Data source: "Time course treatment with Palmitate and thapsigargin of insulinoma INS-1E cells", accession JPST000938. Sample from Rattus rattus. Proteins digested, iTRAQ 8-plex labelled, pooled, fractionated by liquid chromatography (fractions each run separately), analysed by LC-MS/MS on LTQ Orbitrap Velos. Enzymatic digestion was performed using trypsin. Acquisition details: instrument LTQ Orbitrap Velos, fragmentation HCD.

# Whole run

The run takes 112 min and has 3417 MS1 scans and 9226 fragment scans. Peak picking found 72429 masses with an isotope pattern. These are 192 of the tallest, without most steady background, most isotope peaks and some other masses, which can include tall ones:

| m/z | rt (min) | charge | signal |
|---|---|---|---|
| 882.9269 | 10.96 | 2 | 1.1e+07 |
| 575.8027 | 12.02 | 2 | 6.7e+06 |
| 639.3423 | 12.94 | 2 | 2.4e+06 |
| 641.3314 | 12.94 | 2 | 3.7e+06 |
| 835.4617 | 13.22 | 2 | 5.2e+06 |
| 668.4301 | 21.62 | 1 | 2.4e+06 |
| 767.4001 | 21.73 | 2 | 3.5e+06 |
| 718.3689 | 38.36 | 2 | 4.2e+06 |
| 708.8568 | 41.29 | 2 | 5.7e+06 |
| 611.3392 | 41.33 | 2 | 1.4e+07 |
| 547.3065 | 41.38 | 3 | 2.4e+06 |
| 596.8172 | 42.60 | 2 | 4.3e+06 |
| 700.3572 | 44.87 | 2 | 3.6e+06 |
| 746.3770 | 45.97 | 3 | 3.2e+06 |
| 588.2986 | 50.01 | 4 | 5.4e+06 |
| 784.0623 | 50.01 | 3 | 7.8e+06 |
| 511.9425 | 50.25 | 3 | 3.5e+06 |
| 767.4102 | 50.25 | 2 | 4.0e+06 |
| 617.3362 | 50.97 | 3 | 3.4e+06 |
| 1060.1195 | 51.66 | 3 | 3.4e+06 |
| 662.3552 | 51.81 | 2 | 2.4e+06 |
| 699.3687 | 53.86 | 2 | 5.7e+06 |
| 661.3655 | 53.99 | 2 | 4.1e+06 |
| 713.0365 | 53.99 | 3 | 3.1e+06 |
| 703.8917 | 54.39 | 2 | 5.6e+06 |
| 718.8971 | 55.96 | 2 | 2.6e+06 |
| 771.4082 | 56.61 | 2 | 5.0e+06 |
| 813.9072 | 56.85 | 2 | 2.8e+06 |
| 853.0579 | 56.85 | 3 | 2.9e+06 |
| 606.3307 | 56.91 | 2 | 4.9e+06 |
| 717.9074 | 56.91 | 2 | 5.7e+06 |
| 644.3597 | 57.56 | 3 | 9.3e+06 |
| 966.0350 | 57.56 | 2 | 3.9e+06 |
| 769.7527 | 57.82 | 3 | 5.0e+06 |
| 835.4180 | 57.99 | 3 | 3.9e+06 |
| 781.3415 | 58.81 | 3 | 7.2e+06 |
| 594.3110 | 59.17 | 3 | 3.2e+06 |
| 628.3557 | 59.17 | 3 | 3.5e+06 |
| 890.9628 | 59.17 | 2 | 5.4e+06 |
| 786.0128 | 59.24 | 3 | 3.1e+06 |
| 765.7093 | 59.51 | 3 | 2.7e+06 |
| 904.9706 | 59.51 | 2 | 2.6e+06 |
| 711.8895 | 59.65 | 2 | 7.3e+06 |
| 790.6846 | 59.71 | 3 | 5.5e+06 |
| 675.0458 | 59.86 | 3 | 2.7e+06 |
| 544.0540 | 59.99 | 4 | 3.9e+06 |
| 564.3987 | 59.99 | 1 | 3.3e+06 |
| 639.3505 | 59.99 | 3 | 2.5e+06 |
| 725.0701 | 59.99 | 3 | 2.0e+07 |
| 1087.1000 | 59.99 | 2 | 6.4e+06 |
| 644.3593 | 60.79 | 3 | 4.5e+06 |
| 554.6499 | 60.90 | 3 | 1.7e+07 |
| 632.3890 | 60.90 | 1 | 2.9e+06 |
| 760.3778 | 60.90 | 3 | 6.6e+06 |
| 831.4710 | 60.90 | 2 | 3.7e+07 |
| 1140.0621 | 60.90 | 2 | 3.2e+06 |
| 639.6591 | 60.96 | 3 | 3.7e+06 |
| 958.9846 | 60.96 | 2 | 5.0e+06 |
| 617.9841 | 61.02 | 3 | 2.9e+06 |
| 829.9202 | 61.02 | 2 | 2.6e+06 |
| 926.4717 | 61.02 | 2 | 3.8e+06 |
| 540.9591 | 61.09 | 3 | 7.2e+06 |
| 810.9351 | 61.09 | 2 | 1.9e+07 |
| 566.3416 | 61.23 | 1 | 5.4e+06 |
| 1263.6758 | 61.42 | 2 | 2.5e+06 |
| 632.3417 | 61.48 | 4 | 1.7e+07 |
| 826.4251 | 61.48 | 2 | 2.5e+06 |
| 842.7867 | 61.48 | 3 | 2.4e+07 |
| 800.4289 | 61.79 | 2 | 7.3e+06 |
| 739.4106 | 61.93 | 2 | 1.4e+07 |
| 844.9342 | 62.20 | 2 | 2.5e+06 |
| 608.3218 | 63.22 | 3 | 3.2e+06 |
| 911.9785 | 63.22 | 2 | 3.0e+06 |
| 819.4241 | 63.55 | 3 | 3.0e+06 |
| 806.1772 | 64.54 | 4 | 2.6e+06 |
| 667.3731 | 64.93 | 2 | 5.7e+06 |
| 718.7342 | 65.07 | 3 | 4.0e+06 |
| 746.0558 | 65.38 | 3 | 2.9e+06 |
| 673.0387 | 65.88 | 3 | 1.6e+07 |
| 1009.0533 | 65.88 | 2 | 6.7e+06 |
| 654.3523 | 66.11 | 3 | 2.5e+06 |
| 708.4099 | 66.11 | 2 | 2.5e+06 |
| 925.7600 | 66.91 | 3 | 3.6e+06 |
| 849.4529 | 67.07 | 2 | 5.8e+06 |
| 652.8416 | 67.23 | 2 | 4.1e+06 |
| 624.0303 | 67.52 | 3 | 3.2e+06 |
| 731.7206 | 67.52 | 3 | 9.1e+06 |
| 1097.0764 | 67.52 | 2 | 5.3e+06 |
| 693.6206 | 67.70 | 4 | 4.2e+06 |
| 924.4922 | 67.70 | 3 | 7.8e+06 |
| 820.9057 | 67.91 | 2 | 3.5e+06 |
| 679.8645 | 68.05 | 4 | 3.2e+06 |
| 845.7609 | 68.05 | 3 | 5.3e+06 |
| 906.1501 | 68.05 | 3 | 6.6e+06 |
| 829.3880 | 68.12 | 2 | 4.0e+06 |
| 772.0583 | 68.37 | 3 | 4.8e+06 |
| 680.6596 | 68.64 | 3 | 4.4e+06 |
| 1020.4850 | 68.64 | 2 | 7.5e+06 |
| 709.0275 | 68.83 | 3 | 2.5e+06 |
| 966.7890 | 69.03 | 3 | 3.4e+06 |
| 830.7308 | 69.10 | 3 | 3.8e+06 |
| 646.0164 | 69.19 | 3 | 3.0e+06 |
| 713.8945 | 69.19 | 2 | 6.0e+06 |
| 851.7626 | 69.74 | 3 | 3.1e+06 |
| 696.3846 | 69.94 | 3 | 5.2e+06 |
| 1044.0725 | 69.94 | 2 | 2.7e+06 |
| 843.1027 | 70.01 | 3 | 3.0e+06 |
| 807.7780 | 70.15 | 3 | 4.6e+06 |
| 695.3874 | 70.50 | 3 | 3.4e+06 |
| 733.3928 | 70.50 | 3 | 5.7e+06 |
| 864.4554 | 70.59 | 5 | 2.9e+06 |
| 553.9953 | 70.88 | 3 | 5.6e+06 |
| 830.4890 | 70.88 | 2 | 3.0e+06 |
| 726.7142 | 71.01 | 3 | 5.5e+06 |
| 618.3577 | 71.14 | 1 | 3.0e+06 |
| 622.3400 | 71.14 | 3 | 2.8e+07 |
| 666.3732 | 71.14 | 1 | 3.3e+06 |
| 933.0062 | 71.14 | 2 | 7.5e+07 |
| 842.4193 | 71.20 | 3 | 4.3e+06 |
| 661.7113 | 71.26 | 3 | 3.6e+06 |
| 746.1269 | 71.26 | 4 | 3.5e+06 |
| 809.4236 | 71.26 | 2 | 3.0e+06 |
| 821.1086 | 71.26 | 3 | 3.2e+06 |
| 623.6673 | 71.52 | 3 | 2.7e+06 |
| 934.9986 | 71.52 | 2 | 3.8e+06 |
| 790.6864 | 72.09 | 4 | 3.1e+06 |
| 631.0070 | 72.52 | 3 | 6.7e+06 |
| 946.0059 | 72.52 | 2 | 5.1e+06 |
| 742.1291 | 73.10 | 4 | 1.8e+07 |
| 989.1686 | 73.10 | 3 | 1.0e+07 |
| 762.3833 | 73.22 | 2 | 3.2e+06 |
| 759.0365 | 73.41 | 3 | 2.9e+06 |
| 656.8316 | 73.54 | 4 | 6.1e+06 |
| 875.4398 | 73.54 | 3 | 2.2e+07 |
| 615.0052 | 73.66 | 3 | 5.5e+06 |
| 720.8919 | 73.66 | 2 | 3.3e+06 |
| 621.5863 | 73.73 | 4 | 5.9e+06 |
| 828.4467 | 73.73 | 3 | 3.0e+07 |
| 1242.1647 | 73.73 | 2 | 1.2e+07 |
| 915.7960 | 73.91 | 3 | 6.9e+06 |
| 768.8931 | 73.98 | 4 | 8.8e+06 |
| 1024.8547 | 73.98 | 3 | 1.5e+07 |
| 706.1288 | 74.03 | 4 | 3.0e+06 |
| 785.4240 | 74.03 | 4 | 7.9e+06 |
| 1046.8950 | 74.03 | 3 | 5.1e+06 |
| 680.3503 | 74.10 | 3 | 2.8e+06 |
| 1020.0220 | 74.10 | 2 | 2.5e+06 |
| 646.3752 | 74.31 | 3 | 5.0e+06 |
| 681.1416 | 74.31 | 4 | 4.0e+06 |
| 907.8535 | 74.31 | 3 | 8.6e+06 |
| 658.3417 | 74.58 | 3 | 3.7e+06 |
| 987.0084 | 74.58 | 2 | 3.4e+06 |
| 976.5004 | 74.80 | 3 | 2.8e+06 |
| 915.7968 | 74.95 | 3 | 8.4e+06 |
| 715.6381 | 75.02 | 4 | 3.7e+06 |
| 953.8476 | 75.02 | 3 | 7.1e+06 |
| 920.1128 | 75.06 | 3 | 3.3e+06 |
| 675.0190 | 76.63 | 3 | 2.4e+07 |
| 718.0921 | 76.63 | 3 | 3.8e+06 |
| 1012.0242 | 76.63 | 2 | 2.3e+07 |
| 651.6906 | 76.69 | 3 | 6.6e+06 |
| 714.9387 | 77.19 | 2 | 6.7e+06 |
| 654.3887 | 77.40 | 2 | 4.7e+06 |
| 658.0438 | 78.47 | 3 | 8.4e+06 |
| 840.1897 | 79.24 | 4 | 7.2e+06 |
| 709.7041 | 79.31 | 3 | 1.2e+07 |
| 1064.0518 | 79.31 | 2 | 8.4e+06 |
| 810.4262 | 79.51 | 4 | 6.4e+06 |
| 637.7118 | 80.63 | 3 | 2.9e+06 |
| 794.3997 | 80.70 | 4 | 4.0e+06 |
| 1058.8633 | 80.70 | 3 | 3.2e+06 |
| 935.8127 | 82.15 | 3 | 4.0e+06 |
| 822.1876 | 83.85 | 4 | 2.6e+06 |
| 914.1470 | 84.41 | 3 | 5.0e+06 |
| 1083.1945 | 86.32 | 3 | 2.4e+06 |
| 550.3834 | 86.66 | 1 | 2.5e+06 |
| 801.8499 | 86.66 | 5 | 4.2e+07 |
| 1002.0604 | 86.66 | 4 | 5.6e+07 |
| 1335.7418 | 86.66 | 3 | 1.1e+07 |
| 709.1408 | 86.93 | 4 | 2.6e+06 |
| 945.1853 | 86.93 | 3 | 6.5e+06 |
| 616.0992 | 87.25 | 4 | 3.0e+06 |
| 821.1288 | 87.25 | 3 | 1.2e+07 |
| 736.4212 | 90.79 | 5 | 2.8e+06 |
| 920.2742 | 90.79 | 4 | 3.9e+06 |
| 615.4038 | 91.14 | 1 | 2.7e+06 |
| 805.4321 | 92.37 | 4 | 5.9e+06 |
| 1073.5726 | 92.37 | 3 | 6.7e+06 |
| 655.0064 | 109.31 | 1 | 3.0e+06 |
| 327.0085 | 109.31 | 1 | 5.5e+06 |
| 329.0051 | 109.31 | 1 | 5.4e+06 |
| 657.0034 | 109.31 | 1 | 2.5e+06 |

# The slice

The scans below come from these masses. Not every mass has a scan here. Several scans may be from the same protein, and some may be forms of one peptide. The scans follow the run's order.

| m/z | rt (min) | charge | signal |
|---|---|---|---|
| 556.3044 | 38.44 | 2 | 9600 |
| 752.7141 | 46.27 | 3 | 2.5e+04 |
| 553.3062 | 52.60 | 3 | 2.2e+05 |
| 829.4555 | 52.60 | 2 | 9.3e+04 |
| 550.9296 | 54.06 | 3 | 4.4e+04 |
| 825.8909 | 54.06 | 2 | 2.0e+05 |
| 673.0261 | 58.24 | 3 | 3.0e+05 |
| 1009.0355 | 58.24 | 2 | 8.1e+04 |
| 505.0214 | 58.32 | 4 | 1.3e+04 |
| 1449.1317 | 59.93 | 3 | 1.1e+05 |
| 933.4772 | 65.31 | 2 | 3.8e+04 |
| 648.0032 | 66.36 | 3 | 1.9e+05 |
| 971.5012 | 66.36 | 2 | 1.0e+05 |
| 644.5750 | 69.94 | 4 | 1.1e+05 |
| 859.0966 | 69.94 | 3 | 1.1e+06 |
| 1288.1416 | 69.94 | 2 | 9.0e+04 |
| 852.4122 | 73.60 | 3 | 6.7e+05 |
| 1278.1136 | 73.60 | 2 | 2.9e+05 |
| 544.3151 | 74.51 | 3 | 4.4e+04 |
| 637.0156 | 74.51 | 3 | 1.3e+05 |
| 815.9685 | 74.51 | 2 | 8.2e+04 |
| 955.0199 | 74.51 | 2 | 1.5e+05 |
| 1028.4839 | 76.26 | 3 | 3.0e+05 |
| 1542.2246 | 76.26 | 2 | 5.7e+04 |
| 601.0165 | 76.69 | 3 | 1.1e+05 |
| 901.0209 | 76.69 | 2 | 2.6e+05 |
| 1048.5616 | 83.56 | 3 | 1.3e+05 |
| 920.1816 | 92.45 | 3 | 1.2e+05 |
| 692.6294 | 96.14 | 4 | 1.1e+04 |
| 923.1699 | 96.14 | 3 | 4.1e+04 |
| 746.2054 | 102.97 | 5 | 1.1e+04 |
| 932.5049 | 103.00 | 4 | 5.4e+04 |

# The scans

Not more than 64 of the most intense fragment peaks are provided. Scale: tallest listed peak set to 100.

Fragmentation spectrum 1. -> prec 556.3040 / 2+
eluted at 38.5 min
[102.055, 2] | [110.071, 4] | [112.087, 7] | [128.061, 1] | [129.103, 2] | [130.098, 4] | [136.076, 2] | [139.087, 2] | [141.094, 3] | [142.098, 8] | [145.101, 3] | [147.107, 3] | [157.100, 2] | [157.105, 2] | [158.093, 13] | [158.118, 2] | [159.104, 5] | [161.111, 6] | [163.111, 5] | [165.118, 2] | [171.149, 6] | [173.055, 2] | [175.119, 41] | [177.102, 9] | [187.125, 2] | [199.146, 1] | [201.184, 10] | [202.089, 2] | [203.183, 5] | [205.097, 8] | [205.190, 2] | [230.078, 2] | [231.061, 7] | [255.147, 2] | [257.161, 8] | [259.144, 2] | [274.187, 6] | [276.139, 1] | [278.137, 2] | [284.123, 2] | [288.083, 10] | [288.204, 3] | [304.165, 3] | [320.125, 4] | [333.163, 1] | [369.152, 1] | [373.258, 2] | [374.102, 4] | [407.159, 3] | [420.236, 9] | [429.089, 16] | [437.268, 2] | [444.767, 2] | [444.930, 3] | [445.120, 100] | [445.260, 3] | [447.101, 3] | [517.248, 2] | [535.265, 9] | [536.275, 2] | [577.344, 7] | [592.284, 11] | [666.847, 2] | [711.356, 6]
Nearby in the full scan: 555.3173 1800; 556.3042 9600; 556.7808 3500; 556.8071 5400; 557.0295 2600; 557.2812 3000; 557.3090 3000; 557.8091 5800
What each peak is: 175.119 -> y1+; 274.187 -> y2+; 373.258 -> y3+; 577.344 -> y5+; 420.236 -> b1+; 535.265 -> b2+; 592.284 -> b3+; 157.105 -> y1-H2O+; 158.093 -> y1-NH3+; 257.161 -> y2-NH3+; 517.248 -> b2-H2O+; 304.165 -> int(GFV); 320.125 -> int(DGF); 112.087 -> imm(R-NH3); 536.275 -> b2+ 13C
Best match: [iTRAQ8plex]-DDGFVVR (almost certain)

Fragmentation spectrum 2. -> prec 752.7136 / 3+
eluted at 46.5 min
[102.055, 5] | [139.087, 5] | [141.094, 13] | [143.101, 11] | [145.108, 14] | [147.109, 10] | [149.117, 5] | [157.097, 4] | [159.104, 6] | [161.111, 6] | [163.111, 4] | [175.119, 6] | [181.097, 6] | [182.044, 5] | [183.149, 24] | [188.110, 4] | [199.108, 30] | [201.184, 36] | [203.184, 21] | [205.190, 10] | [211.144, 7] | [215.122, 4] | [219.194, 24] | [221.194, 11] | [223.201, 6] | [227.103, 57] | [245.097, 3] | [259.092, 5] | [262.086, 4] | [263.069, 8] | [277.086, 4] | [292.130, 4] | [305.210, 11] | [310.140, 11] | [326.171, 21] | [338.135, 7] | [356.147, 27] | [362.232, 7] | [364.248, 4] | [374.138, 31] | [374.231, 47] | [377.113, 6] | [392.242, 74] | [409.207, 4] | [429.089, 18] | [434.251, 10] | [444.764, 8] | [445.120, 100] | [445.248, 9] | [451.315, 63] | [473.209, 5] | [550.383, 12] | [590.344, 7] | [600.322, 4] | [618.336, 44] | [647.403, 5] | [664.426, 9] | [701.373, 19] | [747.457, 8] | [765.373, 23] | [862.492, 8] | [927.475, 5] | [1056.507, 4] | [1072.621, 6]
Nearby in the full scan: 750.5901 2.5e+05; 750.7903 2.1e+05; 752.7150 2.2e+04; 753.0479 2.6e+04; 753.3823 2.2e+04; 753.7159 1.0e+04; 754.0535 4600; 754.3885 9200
What each peak is: 451.315 -> y1+; 550.383 -> y2+; 664.426 -> y3+; 392.242 -> b1+; 618.336 -> b3+; 765.373 -> b4+; 647.403 -> y3-NH3+; 747.457 -> y4-CH4SO+; 862.492 -> y5-CH4SO+; 1072.621 -> y7-CH4SO+; 600.322 -> b3-H2O+; 701.373 -> b4-CH4SO+; 927.475 -> b6-CH4SO+; 1056.507 -> b7-CH4SO+; 364.248 -> a1+; 590.344 -> a3+; 326.171 -> int(PLD); 338.135 -> int(PEE-H2O); 356.147 -> int(PEE); 374.138 -> int(PEM[Oxidation]); 377.113 -> int(DM[Oxidation]N); 473.209 -> int(PLDM[Oxidation]); 102.055 -> imm(E); 305.210 -> whole tag
Best match: [iTRAQ8plex]-SPEM[Oxidation]PEEPLDM[Oxidation]NVK[iTRAQ8plex] (highly likely)

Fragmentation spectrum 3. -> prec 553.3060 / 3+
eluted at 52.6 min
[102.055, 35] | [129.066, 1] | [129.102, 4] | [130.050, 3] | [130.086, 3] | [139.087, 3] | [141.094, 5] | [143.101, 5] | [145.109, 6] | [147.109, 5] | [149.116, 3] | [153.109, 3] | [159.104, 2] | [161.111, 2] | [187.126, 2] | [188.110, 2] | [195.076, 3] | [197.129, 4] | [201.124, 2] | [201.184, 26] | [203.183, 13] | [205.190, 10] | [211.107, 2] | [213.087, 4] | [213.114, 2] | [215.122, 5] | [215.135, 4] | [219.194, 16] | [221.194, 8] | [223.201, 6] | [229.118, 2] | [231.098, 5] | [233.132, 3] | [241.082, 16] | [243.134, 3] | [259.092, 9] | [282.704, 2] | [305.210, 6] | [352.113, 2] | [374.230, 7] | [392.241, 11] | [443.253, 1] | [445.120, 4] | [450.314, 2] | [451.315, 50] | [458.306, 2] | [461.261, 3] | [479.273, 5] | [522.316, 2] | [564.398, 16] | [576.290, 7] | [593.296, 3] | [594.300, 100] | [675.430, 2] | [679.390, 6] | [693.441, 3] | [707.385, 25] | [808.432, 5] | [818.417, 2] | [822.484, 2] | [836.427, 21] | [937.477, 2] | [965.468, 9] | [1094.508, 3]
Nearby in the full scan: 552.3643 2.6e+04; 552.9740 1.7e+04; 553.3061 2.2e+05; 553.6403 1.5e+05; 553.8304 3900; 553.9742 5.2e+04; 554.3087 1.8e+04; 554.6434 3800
What each peak is: 451.315 -> y1+; 564.398 -> y2+; 282.704 -> y2++; 693.441 -> y3+; 822.484 -> y4+; 392.241 -> b1+; 479.273 -> b2+; 594.300 -> b3+; 707.385 -> b4+; 836.427 -> b5+; 965.468 -> b6+; 1094.508 -> b7+; 675.430 -> y3-H2O+; 461.261 -> b2-H2O+; 576.290 -> b3-H2O+; 818.417 -> b5-H2O+; 679.390 -> a4+; 808.432 -> a5+; 937.477 -> a6+; 201.124 -> int(DL-CO); 215.135 -> int(LE-CO); 229.118 -> int(DL); 231.098 -> int(EE-CO); 241.082 -> int(EE-H2O); 243.134 -> int(LE); 259.092 -> int(EE); 102.055 -> imm(E); 305.210 -> whole tag
Best match: [iTRAQ8plex]-SSDLEEELK[iTRAQ8plex] (almost certain)

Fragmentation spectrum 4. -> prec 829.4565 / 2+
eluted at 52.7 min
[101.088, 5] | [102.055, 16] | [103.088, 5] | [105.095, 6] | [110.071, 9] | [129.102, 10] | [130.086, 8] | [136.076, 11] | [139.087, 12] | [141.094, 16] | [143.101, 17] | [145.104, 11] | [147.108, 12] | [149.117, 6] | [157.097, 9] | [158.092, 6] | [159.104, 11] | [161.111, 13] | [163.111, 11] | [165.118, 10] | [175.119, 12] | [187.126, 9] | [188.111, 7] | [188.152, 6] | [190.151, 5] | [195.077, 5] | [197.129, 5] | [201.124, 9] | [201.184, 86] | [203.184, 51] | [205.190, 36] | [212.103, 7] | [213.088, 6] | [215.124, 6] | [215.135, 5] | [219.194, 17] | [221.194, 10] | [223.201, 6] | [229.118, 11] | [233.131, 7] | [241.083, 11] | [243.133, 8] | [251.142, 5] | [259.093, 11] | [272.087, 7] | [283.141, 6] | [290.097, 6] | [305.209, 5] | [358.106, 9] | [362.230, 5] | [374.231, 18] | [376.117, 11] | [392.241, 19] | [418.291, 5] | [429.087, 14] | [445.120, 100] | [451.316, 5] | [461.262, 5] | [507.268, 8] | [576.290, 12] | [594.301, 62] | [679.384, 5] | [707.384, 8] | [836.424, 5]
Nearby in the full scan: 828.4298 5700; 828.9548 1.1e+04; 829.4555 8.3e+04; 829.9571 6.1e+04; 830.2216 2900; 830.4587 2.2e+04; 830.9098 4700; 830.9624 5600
The same neutral mass as scan 3, at another charge and at about the same time. Shared peaks include scan 3's b1+, b3+, b4+, b5+ and y1+.
What each peak is: 451.316 -> y1+; 392.241 -> b1+; 594.301 -> b3+; 707.384 -> b4+; 836.424 -> b5+; 461.262 -> b2-H2O+; 576.290 -> b3-H2O+; 679.384 -> a4+; 102.055 -> imm(E); 305.209 -> whole tag
Best match: [iTRAQ8plex]-SSDLEEELK[iTRAQ8plex] (highly likely)

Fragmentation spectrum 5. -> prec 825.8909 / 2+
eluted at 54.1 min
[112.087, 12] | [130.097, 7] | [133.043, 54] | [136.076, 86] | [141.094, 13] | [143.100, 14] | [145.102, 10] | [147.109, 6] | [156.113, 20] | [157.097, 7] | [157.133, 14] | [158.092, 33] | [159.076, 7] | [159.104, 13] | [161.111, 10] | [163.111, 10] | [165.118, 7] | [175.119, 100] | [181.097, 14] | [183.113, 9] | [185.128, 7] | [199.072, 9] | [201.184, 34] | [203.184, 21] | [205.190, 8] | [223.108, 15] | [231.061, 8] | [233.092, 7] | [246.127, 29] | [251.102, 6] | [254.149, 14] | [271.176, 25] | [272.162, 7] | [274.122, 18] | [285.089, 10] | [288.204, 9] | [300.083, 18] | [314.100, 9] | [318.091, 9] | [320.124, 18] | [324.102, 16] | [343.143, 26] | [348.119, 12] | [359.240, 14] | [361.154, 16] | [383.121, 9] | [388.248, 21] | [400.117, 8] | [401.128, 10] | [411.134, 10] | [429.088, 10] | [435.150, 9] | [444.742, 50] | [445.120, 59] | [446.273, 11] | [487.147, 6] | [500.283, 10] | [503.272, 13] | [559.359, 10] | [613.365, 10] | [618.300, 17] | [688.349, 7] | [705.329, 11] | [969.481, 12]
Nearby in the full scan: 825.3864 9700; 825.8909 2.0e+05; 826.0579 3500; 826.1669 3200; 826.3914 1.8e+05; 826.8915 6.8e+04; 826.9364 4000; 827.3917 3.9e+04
What each peak is: 175.119 -> y1+; 288.204 -> y2+; 359.240 -> y3+; 446.273 -> y4+; 559.359 -> y5+; 969.481 -> y8+; 158.092 -> y1-NH3+; 271.176 -> y2-NH3+; 503.272 -> b2-CH4SO+; 618.300 -> b3-CH4SO+; 705.329 -> b4-CH4SO+; 254.149 -> int(LSA-H2O); 272.162 -> int(LSA); 300.083 -> int(DDS-H2O); 318.091 -> int(DDS); 343.143 -> int(C[Carbamidomethyl]LS-H2O); 361.154 -> int(C[Carbamidomethyl]LS); 411.134 -> int(SYC[Carbamidomethyl]); 112.087 -> imm(R-NH3); 133.043 -> imm(C(cam)); 136.076 -> imm(Y)
Best match: [iTRAQ8plex]-M[Oxidation]DDSYC[Carbamidomethyl]LSALR (almost certain)

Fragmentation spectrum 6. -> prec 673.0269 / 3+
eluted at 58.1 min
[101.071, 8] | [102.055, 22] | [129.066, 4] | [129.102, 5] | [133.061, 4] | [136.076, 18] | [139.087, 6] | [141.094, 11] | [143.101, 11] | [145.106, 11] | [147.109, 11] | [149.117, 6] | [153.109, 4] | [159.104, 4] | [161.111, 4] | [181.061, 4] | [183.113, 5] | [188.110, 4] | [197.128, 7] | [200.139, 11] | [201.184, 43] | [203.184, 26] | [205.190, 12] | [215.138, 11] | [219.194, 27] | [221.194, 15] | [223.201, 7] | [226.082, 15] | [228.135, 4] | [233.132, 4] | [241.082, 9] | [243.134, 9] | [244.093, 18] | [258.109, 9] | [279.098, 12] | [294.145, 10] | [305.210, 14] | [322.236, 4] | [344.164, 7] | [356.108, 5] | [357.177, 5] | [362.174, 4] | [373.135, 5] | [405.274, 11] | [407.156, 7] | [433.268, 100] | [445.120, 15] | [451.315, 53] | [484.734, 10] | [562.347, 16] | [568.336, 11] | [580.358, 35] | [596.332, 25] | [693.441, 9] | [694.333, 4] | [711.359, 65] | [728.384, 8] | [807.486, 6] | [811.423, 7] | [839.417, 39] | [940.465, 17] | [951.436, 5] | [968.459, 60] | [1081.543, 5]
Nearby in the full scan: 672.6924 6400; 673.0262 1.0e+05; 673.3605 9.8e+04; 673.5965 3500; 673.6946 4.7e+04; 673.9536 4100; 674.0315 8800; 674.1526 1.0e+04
What each peak is: 451.315 -> y1+; 580.358 -> y2+; 693.441 -> y3+; 807.486 -> y4+; 433.268 -> b1+; 596.332 -> b2+; 711.359 -> b3+; 839.417 -> b4+; 968.459 -> b5+; 1081.543 -> b6+; 562.347 -> y2-H2O+; 694.333 -> b3-NH3+; 951.436 -> b5-NH3+; 405.274 -> a1+; 568.336 -> a2+; 811.423 -> a4+; 940.465 -> a5+; 200.139 -> int(NL-CO); 215.138 -> int(EI-CO); 228.135 -> int(NL); 243.134 -> int(EI); 244.093 -> int(DQ); 258.109 -> int(QE); 279.098 -> int(YD); 357.177 -> int(IEN); 373.135 -> int(DQE); 407.156 -> int(YDQ); 101.071 -> imm(Q); 102.055 -> imm(E); 136.076 -> imm(Y); 305.210 -> whole tag
Best match: [iTRAQ8plex]-QYDQEIENLEK[iTRAQ8plex] (almost certain)

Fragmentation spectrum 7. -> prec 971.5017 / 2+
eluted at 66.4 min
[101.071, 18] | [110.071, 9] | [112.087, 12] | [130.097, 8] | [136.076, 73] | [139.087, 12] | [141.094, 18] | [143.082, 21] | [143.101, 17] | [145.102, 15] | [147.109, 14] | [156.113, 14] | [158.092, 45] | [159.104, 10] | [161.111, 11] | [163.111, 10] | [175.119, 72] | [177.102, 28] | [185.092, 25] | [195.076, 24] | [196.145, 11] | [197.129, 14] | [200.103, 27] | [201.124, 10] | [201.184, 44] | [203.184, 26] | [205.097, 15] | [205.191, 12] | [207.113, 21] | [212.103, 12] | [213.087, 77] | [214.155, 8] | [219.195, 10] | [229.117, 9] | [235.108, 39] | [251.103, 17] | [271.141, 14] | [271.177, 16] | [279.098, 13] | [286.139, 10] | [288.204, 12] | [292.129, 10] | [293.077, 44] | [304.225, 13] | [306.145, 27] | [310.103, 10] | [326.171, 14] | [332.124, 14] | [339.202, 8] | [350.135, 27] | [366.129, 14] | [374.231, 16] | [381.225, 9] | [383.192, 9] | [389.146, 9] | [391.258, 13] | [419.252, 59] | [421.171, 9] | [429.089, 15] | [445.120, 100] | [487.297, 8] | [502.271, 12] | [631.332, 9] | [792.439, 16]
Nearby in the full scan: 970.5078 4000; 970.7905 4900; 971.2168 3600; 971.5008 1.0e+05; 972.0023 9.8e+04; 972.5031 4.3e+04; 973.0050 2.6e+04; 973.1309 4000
What each peak is: 175.119 -> y1+; 288.204 -> y2+; 487.297 -> y4+; 792.439 -> y7+; 419.252 -> b1+; 631.332 -> b3+; 158.092 -> y1-NH3+; 271.177 -> y2-NH3+; 391.258 -> a1+; 271.141 -> int(AAQ); 286.139 -> int(DLG); 292.129 -> int(GFS); 306.145 -> int(YAA); 326.171 -> int(PDL); 332.124 -> int(FSD-H2O); 350.135 -> int(FSD); 366.129 -> int(SDY); 383.192 -> int(PDLG); 421.171 -> int(DYAA); 101.071 -> imm(Q); 112.087 -> imm(R-NH3); 136.076 -> imm(Y)
Best match: [iTRAQ8plex]-NPDLGFSDYAAAQLR (highly likely)

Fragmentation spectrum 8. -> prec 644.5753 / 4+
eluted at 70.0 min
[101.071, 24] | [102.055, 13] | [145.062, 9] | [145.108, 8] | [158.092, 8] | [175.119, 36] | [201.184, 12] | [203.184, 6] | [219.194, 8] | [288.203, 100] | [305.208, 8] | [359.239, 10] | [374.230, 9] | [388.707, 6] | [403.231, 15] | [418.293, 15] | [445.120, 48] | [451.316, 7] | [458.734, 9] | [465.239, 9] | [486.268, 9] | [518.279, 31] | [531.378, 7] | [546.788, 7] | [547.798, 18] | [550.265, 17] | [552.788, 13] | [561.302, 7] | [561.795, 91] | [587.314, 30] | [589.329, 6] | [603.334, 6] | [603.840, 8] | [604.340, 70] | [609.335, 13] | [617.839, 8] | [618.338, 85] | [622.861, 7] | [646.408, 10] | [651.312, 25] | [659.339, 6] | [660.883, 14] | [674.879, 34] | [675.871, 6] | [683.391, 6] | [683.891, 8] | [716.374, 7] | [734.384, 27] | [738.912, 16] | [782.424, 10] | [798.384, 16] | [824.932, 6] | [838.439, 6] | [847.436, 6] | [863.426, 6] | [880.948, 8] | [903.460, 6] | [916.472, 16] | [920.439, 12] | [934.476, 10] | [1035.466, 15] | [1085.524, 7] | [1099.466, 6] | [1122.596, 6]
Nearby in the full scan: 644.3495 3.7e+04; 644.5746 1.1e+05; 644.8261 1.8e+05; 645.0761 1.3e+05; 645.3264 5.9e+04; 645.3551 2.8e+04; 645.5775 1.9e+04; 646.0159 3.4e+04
What each peak is: 175.119 -> y1+; 288.203 -> y2+; 403.231 -> y3+; 550.265 -> y4+; 651.312 -> y5+; 798.384 -> y6+; 1099.466 -> y9+; 465.239 -> b1+; 518.279 -> b6++; 1122.596 -> b7+; 561.795 -> b7++; 618.338 -> b8++; 674.879 -> b9++; 738.912 -> b10++; 824.932 -> b12++; 158.092 -> y1-NH3+; 486.268 -> y4-CH4SO+; 587.314 -> y5-CH4SO+; 734.384 -> y6-CH4SO+; 863.426 -> y7-CH4SO+; 920.439 -> y8-CH4SO+; 1035.466 -> y9-CH4SO+; 552.788 -> b7-H2O++; 609.335 -> b8-H2O++; 880.948 -> b13-NH3++; 101.071 -> imm(Q); 102.055 -> imm(E); 305.208 -> whole tag
Best match: [iTRAQ8plex]-C[Carbamidomethyl]SVIRDSLLQDGEFTM[Oxidation]DLR (almost certain)

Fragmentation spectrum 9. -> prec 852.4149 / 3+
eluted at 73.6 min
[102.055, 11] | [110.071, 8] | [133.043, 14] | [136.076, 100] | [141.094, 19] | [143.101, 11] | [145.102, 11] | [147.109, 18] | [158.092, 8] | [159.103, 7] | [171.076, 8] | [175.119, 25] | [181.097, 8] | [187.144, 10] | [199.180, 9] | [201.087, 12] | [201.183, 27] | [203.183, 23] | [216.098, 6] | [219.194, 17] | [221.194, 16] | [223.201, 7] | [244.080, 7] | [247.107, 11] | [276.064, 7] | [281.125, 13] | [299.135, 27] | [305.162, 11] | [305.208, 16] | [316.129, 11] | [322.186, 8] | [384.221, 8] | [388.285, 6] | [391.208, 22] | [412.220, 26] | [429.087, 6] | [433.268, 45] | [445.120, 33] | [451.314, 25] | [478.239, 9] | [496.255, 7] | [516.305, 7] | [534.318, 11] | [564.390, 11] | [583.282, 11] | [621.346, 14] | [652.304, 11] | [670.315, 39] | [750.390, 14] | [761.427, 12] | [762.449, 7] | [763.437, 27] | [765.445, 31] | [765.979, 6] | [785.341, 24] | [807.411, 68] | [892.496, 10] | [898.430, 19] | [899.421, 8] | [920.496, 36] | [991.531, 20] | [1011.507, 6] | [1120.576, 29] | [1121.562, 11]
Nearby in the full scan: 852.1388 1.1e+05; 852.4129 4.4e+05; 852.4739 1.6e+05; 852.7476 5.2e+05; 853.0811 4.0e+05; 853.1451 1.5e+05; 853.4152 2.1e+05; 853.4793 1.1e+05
What each peak is: 175.119 -> y1+; 322.186 -> y2+; 496.255 -> y4+; 583.282 -> y5+; 670.315 -> y6+; 785.341 -> y7+; 898.430 -> y8+; 1011.507 -> y9+; 433.268 -> b1+; 534.318 -> b2+; 621.346 -> b3+; 750.390 -> b4+; 807.411 -> b5+; 920.496 -> b6+; 991.531 -> b7+; 1120.576 -> b8+; 158.092 -> y1-NH3+; 305.162 -> y2-NH3+; 391.208 -> y3-H2O+; 478.239 -> y4-H2O+; 652.304 -> y6-H2O+; 516.305 -> b2-H2O+; 892.496 -> a6+; 201.087 -> int(AE); 102.055 -> imm(E); 133.043 -> imm(C(cam)); 136.076 -> imm(Y); 305.208 -> whole tag; 899.421 -> y8+ 13C; 1121.562 -> b8+ 13C
Best match: [iTRAQ8plex]-QTSEGLAEYC[Carbamidomethyl]TLIDSSSSFR (almost certain)

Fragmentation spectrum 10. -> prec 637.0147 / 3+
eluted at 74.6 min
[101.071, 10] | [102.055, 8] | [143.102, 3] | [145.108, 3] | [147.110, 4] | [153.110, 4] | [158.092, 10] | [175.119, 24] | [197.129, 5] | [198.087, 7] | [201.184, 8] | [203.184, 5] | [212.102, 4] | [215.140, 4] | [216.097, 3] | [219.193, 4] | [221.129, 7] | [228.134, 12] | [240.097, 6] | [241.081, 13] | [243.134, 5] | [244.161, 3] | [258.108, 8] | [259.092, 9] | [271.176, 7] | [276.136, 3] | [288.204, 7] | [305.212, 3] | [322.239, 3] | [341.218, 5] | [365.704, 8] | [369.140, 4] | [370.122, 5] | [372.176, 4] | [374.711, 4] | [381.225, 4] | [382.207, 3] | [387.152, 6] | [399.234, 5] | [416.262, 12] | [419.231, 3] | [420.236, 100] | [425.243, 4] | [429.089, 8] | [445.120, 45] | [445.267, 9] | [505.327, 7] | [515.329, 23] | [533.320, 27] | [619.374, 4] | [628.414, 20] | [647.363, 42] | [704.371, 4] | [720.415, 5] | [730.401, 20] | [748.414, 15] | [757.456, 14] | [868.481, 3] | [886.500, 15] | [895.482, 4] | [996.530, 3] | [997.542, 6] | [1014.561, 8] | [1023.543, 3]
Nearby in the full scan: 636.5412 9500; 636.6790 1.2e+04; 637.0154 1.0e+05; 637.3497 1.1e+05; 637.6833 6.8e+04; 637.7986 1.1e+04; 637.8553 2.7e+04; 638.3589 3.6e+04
What each peak is: 175.119 -> y1+; 288.204 -> y2+; 416.262 -> y3+; 515.329 -> y4+; 628.414 -> y5+; 757.456 -> y6+; 886.500 -> y7+; 1014.561 -> y8+; 420.236 -> b1+; 533.320 -> b2+; 647.363 -> b3+; 748.414 -> b4+; 895.482 -> b5+; 1023.543 -> b6+; 158.092 -> y1-NH3+; 271.176 -> y2-NH3+; 399.234 -> y3-NH3+; 868.481 -> y7-H2O+; 730.401 -> b4-H2O+; 505.327 -> a2+; 619.374 -> a3+; 720.415 -> a4+; 198.087 -> int(NT-H2O); 215.140 -> int(EI-CO); 216.097 -> int(NT); 228.134 -> int(IN); 240.097 -> int(QE-H2O); 241.081 -> int(EE-H2O); 243.134 -> int(EI); 258.108 -> int(QE); 259.092 -> int(EE); 276.136 -> int(FQ); 341.218 -> int(IVQ); 369.140 -> int(QEE-H2O); 372.176 -> int(EEI); 387.152 -> int(QEE); 101.071 -> imm(Q); 102.055 -> imm(E); 305.212 -> whole tag
Best match: [iTRAQ8plex]-DINTFQEEIVQLR (almost certain)

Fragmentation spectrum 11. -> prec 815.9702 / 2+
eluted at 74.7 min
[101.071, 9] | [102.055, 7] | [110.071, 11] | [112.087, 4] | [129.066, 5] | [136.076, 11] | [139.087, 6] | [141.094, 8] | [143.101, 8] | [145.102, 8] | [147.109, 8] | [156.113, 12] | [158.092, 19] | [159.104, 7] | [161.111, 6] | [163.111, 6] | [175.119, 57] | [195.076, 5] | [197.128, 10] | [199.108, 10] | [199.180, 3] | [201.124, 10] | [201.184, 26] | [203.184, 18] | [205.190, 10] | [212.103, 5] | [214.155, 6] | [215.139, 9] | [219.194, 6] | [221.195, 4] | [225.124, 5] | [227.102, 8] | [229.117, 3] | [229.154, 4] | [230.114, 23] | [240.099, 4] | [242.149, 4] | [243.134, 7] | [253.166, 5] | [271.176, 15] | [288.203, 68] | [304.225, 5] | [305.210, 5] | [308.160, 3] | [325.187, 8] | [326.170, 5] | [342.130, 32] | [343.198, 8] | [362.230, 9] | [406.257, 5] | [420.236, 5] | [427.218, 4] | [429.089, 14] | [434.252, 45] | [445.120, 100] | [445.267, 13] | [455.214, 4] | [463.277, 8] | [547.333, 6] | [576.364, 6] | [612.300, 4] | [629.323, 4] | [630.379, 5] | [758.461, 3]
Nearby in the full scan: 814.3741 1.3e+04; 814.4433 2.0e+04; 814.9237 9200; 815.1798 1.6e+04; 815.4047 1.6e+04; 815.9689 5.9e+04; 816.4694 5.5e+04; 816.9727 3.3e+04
What each peak is: 175.119 -> y1+; 288.203 -> y2+; 629.323 -> y5+; 434.252 -> b1+; 547.333 -> b2+; 158.092 -> y1-NH3+; 271.176 -> y2-NH3+; 612.300 -> y5-NH3+; 630.379 -> b3-H2O+; 406.257 -> a1+; 325.187 -> int(ITQ-H2O); 342.130 -> int(PED); 343.198 -> int(ITQ); 455.214 -> int(LPED); 101.071 -> imm(Q); 102.055 -> imm(E); 112.087 -> imm(R-NH3); 305.210 -> whole tag
Best match: [iTRAQ8plex]-EITQLLPEDLR (almost certain)

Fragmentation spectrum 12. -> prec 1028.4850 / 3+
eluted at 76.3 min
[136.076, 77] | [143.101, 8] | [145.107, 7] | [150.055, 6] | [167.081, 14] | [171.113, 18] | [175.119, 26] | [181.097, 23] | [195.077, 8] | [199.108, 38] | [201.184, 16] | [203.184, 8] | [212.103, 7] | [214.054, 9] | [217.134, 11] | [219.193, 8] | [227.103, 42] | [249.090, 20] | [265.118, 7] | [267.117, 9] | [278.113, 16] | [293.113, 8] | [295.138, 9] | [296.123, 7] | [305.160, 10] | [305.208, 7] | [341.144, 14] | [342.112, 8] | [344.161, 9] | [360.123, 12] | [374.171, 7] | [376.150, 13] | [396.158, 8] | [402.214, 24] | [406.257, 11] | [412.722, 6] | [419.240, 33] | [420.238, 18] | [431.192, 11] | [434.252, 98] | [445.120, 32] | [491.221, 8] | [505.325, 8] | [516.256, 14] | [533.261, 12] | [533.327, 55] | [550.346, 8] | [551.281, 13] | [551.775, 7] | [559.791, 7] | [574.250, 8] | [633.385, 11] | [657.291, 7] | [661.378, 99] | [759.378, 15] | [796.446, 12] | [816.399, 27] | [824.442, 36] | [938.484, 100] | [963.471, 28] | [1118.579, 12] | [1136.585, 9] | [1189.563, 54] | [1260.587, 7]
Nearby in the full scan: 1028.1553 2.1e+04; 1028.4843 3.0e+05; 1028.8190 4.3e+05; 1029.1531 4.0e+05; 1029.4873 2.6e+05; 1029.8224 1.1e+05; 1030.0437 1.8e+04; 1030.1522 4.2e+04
What each peak is: 175.119 -> y1+; 419.240 -> y3+; 759.378 -> y6+; 816.399 -> y7+; 963.471 -> y8+; 1189.563 -> y10+; 1260.587 -> y11+; 434.252 -> b1+; 533.327 -> b2+; 661.378 -> b3+; 824.442 -> b4+; 938.484 -> b5+; 1136.585 -> b7+; 305.160 -> y2-NH3+; 402.214 -> y3-NH3+; 516.256 -> y4-NH3+; 1118.579 -> b7-H2O+; 406.257 -> a1+; 505.325 -> a2+; 633.385 -> a3+; 796.446 -> a4+; 171.113 -> int(PT-CO); 181.097 -> int(PT-H2O); 199.108 -> int(PT); 212.103 -> int(NP); 227.103 -> int(PE); 249.090 -> int(TM[Oxidation]); 265.118 -> int(TY); 278.113 -> int(YN); 293.113 -> int(YE); 341.144 -> int(PEN); 374.171 -> int(PEF); 396.158 -> int(TM[Oxidation]F); 431.192 -> int(PEFG); 491.221 -> int(PTYE); 657.291 -> int(PEFGPE); 136.076 -> imm(Y); 305.208 -> whole tag; 420.238 -> y3+ 13C
Best match: [iTRAQ8plex]-EVQYNPTYETM[Oxidation]FAPEFGPENPFR (almost certain)

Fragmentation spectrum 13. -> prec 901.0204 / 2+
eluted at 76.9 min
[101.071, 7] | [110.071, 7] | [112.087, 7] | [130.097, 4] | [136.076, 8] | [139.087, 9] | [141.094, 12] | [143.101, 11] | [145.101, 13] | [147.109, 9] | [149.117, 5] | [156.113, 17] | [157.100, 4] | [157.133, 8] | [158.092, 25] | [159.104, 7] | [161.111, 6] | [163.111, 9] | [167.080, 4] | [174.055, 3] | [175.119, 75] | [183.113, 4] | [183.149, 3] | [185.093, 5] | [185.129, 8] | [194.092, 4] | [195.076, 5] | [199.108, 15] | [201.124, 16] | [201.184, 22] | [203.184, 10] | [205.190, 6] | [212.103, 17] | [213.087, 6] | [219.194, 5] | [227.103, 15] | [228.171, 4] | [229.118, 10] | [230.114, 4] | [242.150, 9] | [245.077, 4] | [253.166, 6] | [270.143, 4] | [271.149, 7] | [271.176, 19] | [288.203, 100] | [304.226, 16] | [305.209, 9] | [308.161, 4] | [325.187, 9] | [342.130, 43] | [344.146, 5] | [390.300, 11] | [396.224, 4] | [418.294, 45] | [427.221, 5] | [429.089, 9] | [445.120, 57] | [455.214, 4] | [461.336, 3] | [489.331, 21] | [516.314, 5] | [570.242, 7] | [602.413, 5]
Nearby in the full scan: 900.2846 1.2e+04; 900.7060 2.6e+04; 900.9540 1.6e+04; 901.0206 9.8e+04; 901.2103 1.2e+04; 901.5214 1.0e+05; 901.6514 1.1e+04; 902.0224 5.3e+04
What each peak is: 175.119 -> y1+; 288.203 -> y2+; 516.314 -> y4+; 418.294 -> b1+; 489.331 -> b2+; 602.413 -> b3+; 158.092 -> y1-NH3+; 271.176 -> y2-NH3+; 390.300 -> a1+; 461.336 -> a2+; 342.130 -> int(PED); 344.146 -> int(DLD); 455.214 -> int(IPED); 570.242 -> int(PEDLD); 101.071 -> imm(Q); 112.087 -> imm(R-NH3); 305.209 -> whole tag
Best match: [iTRAQ8plex]-LALQTIPEDLDLR (almost certain)

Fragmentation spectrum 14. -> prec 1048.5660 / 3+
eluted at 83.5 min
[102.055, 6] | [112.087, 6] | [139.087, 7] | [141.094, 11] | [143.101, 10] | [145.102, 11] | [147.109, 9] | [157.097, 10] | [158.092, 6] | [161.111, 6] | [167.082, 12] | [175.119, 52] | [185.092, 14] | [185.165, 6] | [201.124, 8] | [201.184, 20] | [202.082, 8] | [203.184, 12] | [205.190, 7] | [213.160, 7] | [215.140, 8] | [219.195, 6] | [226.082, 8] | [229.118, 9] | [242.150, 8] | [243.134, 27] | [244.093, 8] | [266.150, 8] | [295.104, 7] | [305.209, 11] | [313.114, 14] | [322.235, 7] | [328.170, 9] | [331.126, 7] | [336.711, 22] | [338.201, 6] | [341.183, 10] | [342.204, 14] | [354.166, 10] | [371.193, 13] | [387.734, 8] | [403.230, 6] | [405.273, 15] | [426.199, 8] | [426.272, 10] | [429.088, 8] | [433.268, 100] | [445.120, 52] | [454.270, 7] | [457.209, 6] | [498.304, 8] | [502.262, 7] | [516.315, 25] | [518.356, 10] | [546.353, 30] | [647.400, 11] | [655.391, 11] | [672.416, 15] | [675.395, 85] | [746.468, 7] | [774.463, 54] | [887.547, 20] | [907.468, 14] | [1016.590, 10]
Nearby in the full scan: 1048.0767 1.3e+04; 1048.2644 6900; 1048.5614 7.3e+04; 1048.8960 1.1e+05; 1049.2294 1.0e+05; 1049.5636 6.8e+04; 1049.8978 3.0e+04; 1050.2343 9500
What each peak is: 175.119 -> y1+; 403.230 -> y3+; 516.315 -> y4+; 672.416 -> y5+; 336.711 -> y5++; 502.262 -> y8++; 907.468 -> y16++; 433.268 -> b1+; 546.353 -> b2+; 675.395 -> b3+; 774.463 -> b4+; 887.547 -> b5+; 1016.590 -> b6+; 158.092 -> y1-NH3+; 498.304 -> y4-H2O+; 655.391 -> y5-NH3+; 405.273 -> a1+; 518.356 -> a2+; 647.400 -> a3+; 746.468 -> a4+; 157.097 -> int(VG); 167.082 -> int(PS-H2O); 185.092 -> int(PS); 185.165 -> int(VI-CO); 201.124 -> int(SI); 202.082 -> int(NS); 213.160 -> int(VI); 215.140 -> int(LE-CO); 226.082 -> int(EN-H2O); 229.118 -> int(EV); 243.134 -> int(LE); 244.093 -> int(EN); 313.114 -> int(ENS-H2O); 331.126 -> int(ENS); 341.183 -> int(PSVG); 342.204 -> int(LEV); 454.270 -> int(PSVGL); 102.055 -> imm(E); 112.087 -> imm(R-NH3); 305.209 -> whole tag
Best match: [iTRAQ8plex]-QLEVIENSIPSVGLVEESEDRLVER (almost certain)

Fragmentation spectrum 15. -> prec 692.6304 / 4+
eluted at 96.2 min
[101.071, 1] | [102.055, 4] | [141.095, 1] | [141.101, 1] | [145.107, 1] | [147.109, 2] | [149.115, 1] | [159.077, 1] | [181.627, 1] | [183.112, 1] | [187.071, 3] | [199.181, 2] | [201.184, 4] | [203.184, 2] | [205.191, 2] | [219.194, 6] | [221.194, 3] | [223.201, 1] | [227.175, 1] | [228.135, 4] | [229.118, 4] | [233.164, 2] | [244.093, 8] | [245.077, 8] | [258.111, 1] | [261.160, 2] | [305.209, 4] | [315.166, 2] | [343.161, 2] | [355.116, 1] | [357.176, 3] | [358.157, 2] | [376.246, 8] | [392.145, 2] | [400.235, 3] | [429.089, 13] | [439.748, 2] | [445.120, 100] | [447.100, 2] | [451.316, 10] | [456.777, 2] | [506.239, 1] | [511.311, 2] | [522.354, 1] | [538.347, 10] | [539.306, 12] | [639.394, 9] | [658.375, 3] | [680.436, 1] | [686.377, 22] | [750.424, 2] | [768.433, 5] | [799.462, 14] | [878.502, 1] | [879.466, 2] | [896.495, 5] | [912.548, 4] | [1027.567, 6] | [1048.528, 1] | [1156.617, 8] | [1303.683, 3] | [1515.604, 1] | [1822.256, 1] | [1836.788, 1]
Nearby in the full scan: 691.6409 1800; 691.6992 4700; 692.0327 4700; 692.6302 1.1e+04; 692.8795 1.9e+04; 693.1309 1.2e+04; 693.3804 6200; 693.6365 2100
What each peak is: 451.316 -> y1+; 538.347 -> y2+; 639.394 -> y3+; 768.433 -> y4+; 896.495 -> y5+; 376.246 -> b1+; 539.306 -> b2+; 686.377 -> b3+; 799.462 -> b4+; 912.548 -> b5+; 1027.567 -> b6+; 1156.617 -> b7+; 1303.683 -> b8+; 261.160 -> y2-NH3++; 750.424 -> y4-H2O+; 879.466 -> y5-NH3+; 439.748 -> y5-H2O++; 511.311 -> a2+; 658.375 -> a3+; 228.135 -> int(LGG); 244.093 -> int(GGE); 343.161 -> int(GGEV); 357.176 -> int(EVQ); 358.157 -> int(LDE); 392.145 -> int(DEF); 101.071 -> imm(Q); 102.055 -> imm(E); 305.209 -> whole tag
Best match: [iTRAQ8plex]-AYFILDEFLLGGEVQETSK[iTRAQ8plex] (almost certain)

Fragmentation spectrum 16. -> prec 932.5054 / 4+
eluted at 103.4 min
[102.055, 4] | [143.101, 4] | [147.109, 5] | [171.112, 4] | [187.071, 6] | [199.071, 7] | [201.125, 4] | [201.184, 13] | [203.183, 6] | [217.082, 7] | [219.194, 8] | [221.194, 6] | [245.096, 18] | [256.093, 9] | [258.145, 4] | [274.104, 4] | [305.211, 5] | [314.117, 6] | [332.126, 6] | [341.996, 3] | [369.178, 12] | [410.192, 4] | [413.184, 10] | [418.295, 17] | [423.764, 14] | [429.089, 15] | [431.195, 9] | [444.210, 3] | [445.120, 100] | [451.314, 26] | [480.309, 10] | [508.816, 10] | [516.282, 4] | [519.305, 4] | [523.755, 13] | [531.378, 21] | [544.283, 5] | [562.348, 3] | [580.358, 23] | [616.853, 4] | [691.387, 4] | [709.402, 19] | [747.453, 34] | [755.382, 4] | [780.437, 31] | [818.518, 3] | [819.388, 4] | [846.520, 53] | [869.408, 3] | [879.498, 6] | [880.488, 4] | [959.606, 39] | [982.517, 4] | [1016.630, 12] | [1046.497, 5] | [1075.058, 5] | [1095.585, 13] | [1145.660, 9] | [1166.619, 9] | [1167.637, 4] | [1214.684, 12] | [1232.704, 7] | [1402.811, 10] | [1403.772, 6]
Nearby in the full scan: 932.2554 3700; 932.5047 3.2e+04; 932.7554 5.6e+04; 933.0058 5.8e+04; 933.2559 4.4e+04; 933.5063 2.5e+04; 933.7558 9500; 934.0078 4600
What each peak is: 451.314 -> y1+; 580.358 -> y2+; 709.402 -> y3+; 780.437 -> y4+; 879.498 -> y5+; 1095.585 -> y7+; 1166.619 -> y8+; 418.295 -> b1+; 531.378 -> b2+; 747.453 -> b4+; 846.520 -> b5+; 959.606 -> b6+; 1016.630 -> b7+; 1145.660 -> b8+; 1232.704 -> b9+; 1402.811 -> b11+; 562.348 -> y2-H2O+; 691.387 -> y3-H2O+; 1214.684 -> b9-H2O+; 818.518 -> a5+; 171.112 -> int(IG); 187.071 -> int(GE); 199.071 -> int(SE-H2O); 201.125 -> int(IS); 217.082 -> int(SE); 245.096 -> int(PM[Oxidation]); 256.093 -> int(GES-H2O); 258.145 -> int(SLG); 274.104 -> int(GES); 314.117 -> int(PM[Oxidation]S-H2O); 332.126 -> int(PM[Oxidation]S); 431.195 -> int(PM[Oxidation]SV); 544.283 -> int(PM[Oxidation]SVL); 102.055 -> imm(E); 305.211 -> whole tag; 880.488 -> y5+ 13C; 1167.637 -> y8+ 13C
Best match: [iTRAQ8plex]-LISEVIGESLGIPM[Oxidation]SVLM[Oxidation]GANIASEVAEEK[iTRAQ8plex] (almost certain)

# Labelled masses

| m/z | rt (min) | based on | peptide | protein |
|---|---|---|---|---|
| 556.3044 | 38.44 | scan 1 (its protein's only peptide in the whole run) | [iTRAQ8plex]-DDGFVVR | Mycbp2 (rests on one peptide) |
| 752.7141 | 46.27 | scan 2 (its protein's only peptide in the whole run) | [iTRAQ8plex]-SPEM[Oxidation]PEEPLDM[Oxidation]NVK[iTRAQ8plex] | Jade3 (rests on one peptide) |
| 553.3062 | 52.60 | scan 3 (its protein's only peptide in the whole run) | [iTRAQ8plex]-SSDLEEELK[iTRAQ8plex] | Tpm4 (rests on one peptide) |
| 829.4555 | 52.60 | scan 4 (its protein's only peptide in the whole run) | [iTRAQ8plex]-SSDLEEELK[iTRAQ8plex] | Tpm4 (rests on one peptide) |
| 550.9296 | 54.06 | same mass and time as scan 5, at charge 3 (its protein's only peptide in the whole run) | [iTRAQ8plex]-M[Oxidation]DDSYC[Carbamidomethyl]LSALR | Gse1 (rests on one peptide) |
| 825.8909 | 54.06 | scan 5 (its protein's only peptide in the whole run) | [iTRAQ8plex]-M[Oxidation]DDSYC[Carbamidomethyl]LSALR | Gse1 (rests on one peptide) |
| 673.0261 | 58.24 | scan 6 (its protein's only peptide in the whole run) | [iTRAQ8plex]-QYDQEIENLEK[iTRAQ8plex] | Slk (rests on one peptide) |
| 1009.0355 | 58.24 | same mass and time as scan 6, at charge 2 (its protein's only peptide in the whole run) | [iTRAQ8plex]-QYDQEIENLEK[iTRAQ8plex] | Slk (rests on one peptide) |
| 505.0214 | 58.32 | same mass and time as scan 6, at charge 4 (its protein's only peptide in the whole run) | [iTRAQ8plex]-QYDQEIENLEK[iTRAQ8plex] | Slk (rests on one peptide) |
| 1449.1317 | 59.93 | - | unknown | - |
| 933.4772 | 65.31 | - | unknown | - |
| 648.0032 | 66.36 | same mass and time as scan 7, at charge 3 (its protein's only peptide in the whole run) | [iTRAQ8plex]-NPDLGFSDYAAAQLR | Syf2 (rests on one peptide) |
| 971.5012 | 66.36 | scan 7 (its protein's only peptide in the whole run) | [iTRAQ8plex]-NPDLGFSDYAAAQLR | Syf2 (rests on one peptide) |
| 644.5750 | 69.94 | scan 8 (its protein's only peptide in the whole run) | [iTRAQ8plex]-C[Carbamidomethyl]SVIRDSLLQDGEFTM[Oxidation]DLR | Pfn1 (rests on one peptide) |
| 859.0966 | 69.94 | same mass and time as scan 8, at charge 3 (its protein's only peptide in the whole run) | [iTRAQ8plex]-C[Carbamidomethyl]SVIRDSLLQDGEFTM[Oxidation]DLR | Pfn1 (rests on one peptide) |
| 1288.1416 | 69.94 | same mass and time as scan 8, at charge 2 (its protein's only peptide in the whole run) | [iTRAQ8plex]-C[Carbamidomethyl]SVIRDSLLQDGEFTM[Oxidation]DLR | Pfn1 (rests on one peptide) |
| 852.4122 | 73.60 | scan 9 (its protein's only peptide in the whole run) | [iTRAQ8plex]-QTSEGLAEYC[Carbamidomethyl]TLIDSSSSFR | Rapgef1 (rests on one peptide) |
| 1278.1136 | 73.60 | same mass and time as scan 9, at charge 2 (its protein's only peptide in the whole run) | [iTRAQ8plex]-QTSEGLAEYC[Carbamidomethyl]TLIDSSSSFR | Rapgef1 (rests on one peptide) |
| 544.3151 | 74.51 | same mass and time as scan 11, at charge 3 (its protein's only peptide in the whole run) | [iTRAQ8plex]-EITQLLPEDLR | Hddc2 (rests on one peptide) |
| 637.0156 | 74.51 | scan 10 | [iTRAQ8plex]-DINTFQEEIVQLR | Gcc2 |
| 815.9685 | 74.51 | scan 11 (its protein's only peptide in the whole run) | [iTRAQ8plex]-EITQLLPEDLR | Hddc2 (rests on one peptide) |
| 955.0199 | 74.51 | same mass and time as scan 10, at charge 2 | [iTRAQ8plex]-DINTFQEEIVQLR | Gcc2 |
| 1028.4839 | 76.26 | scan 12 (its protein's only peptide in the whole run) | [iTRAQ8plex]-EVQYNPTYETM[Oxidation]FAPEFGPENPFR | Cdc40 (rests on one peptide) |
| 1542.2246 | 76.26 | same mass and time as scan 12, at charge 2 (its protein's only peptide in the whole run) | [iTRAQ8plex]-EVQYNPTYETM[Oxidation]FAPEFGPENPFR | Cdc40 (rests on one peptide) |
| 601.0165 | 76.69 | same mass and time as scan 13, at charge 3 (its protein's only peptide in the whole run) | [iTRAQ8plex]-LALQTIPEDLDLR | Papola (rests on one peptide) |
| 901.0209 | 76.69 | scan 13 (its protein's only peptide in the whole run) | [iTRAQ8plex]-LALQTIPEDLDLR | Papola (rests on one peptide) |
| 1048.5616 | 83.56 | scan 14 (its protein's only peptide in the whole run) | [iTRAQ8plex]-QLEVIENSIPSVGLVEESEDRLVER | Syne1 (rests on one peptide) |
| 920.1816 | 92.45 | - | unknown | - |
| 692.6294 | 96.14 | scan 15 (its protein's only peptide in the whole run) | [iTRAQ8plex]-AYFILDEFLLGGEVQETSK[iTRAQ8plex] | Ap1s2 (rests on one peptide) |
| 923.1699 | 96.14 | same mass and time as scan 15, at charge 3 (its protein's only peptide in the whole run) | [iTRAQ8plex]-AYFILDEFLLGGEVQETSK[iTRAQ8plex] | Ap1s2 (rests on one peptide) |
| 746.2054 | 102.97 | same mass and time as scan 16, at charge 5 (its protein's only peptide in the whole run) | [iTRAQ8plex]-LISEVIGESLGIPM[Oxidation]SVLM[Oxidation]GANIASEVAEEK[iTRAQ8plex] | Gpd1 (rests on one peptide) |
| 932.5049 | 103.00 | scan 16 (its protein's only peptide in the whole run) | [iTRAQ8plex]-LISEVIGESLGIPM[Oxidation]SVLM[Oxidation]GANIASEVAEEK[iTRAQ8plex] | Gpd1 (rests on one peptide) |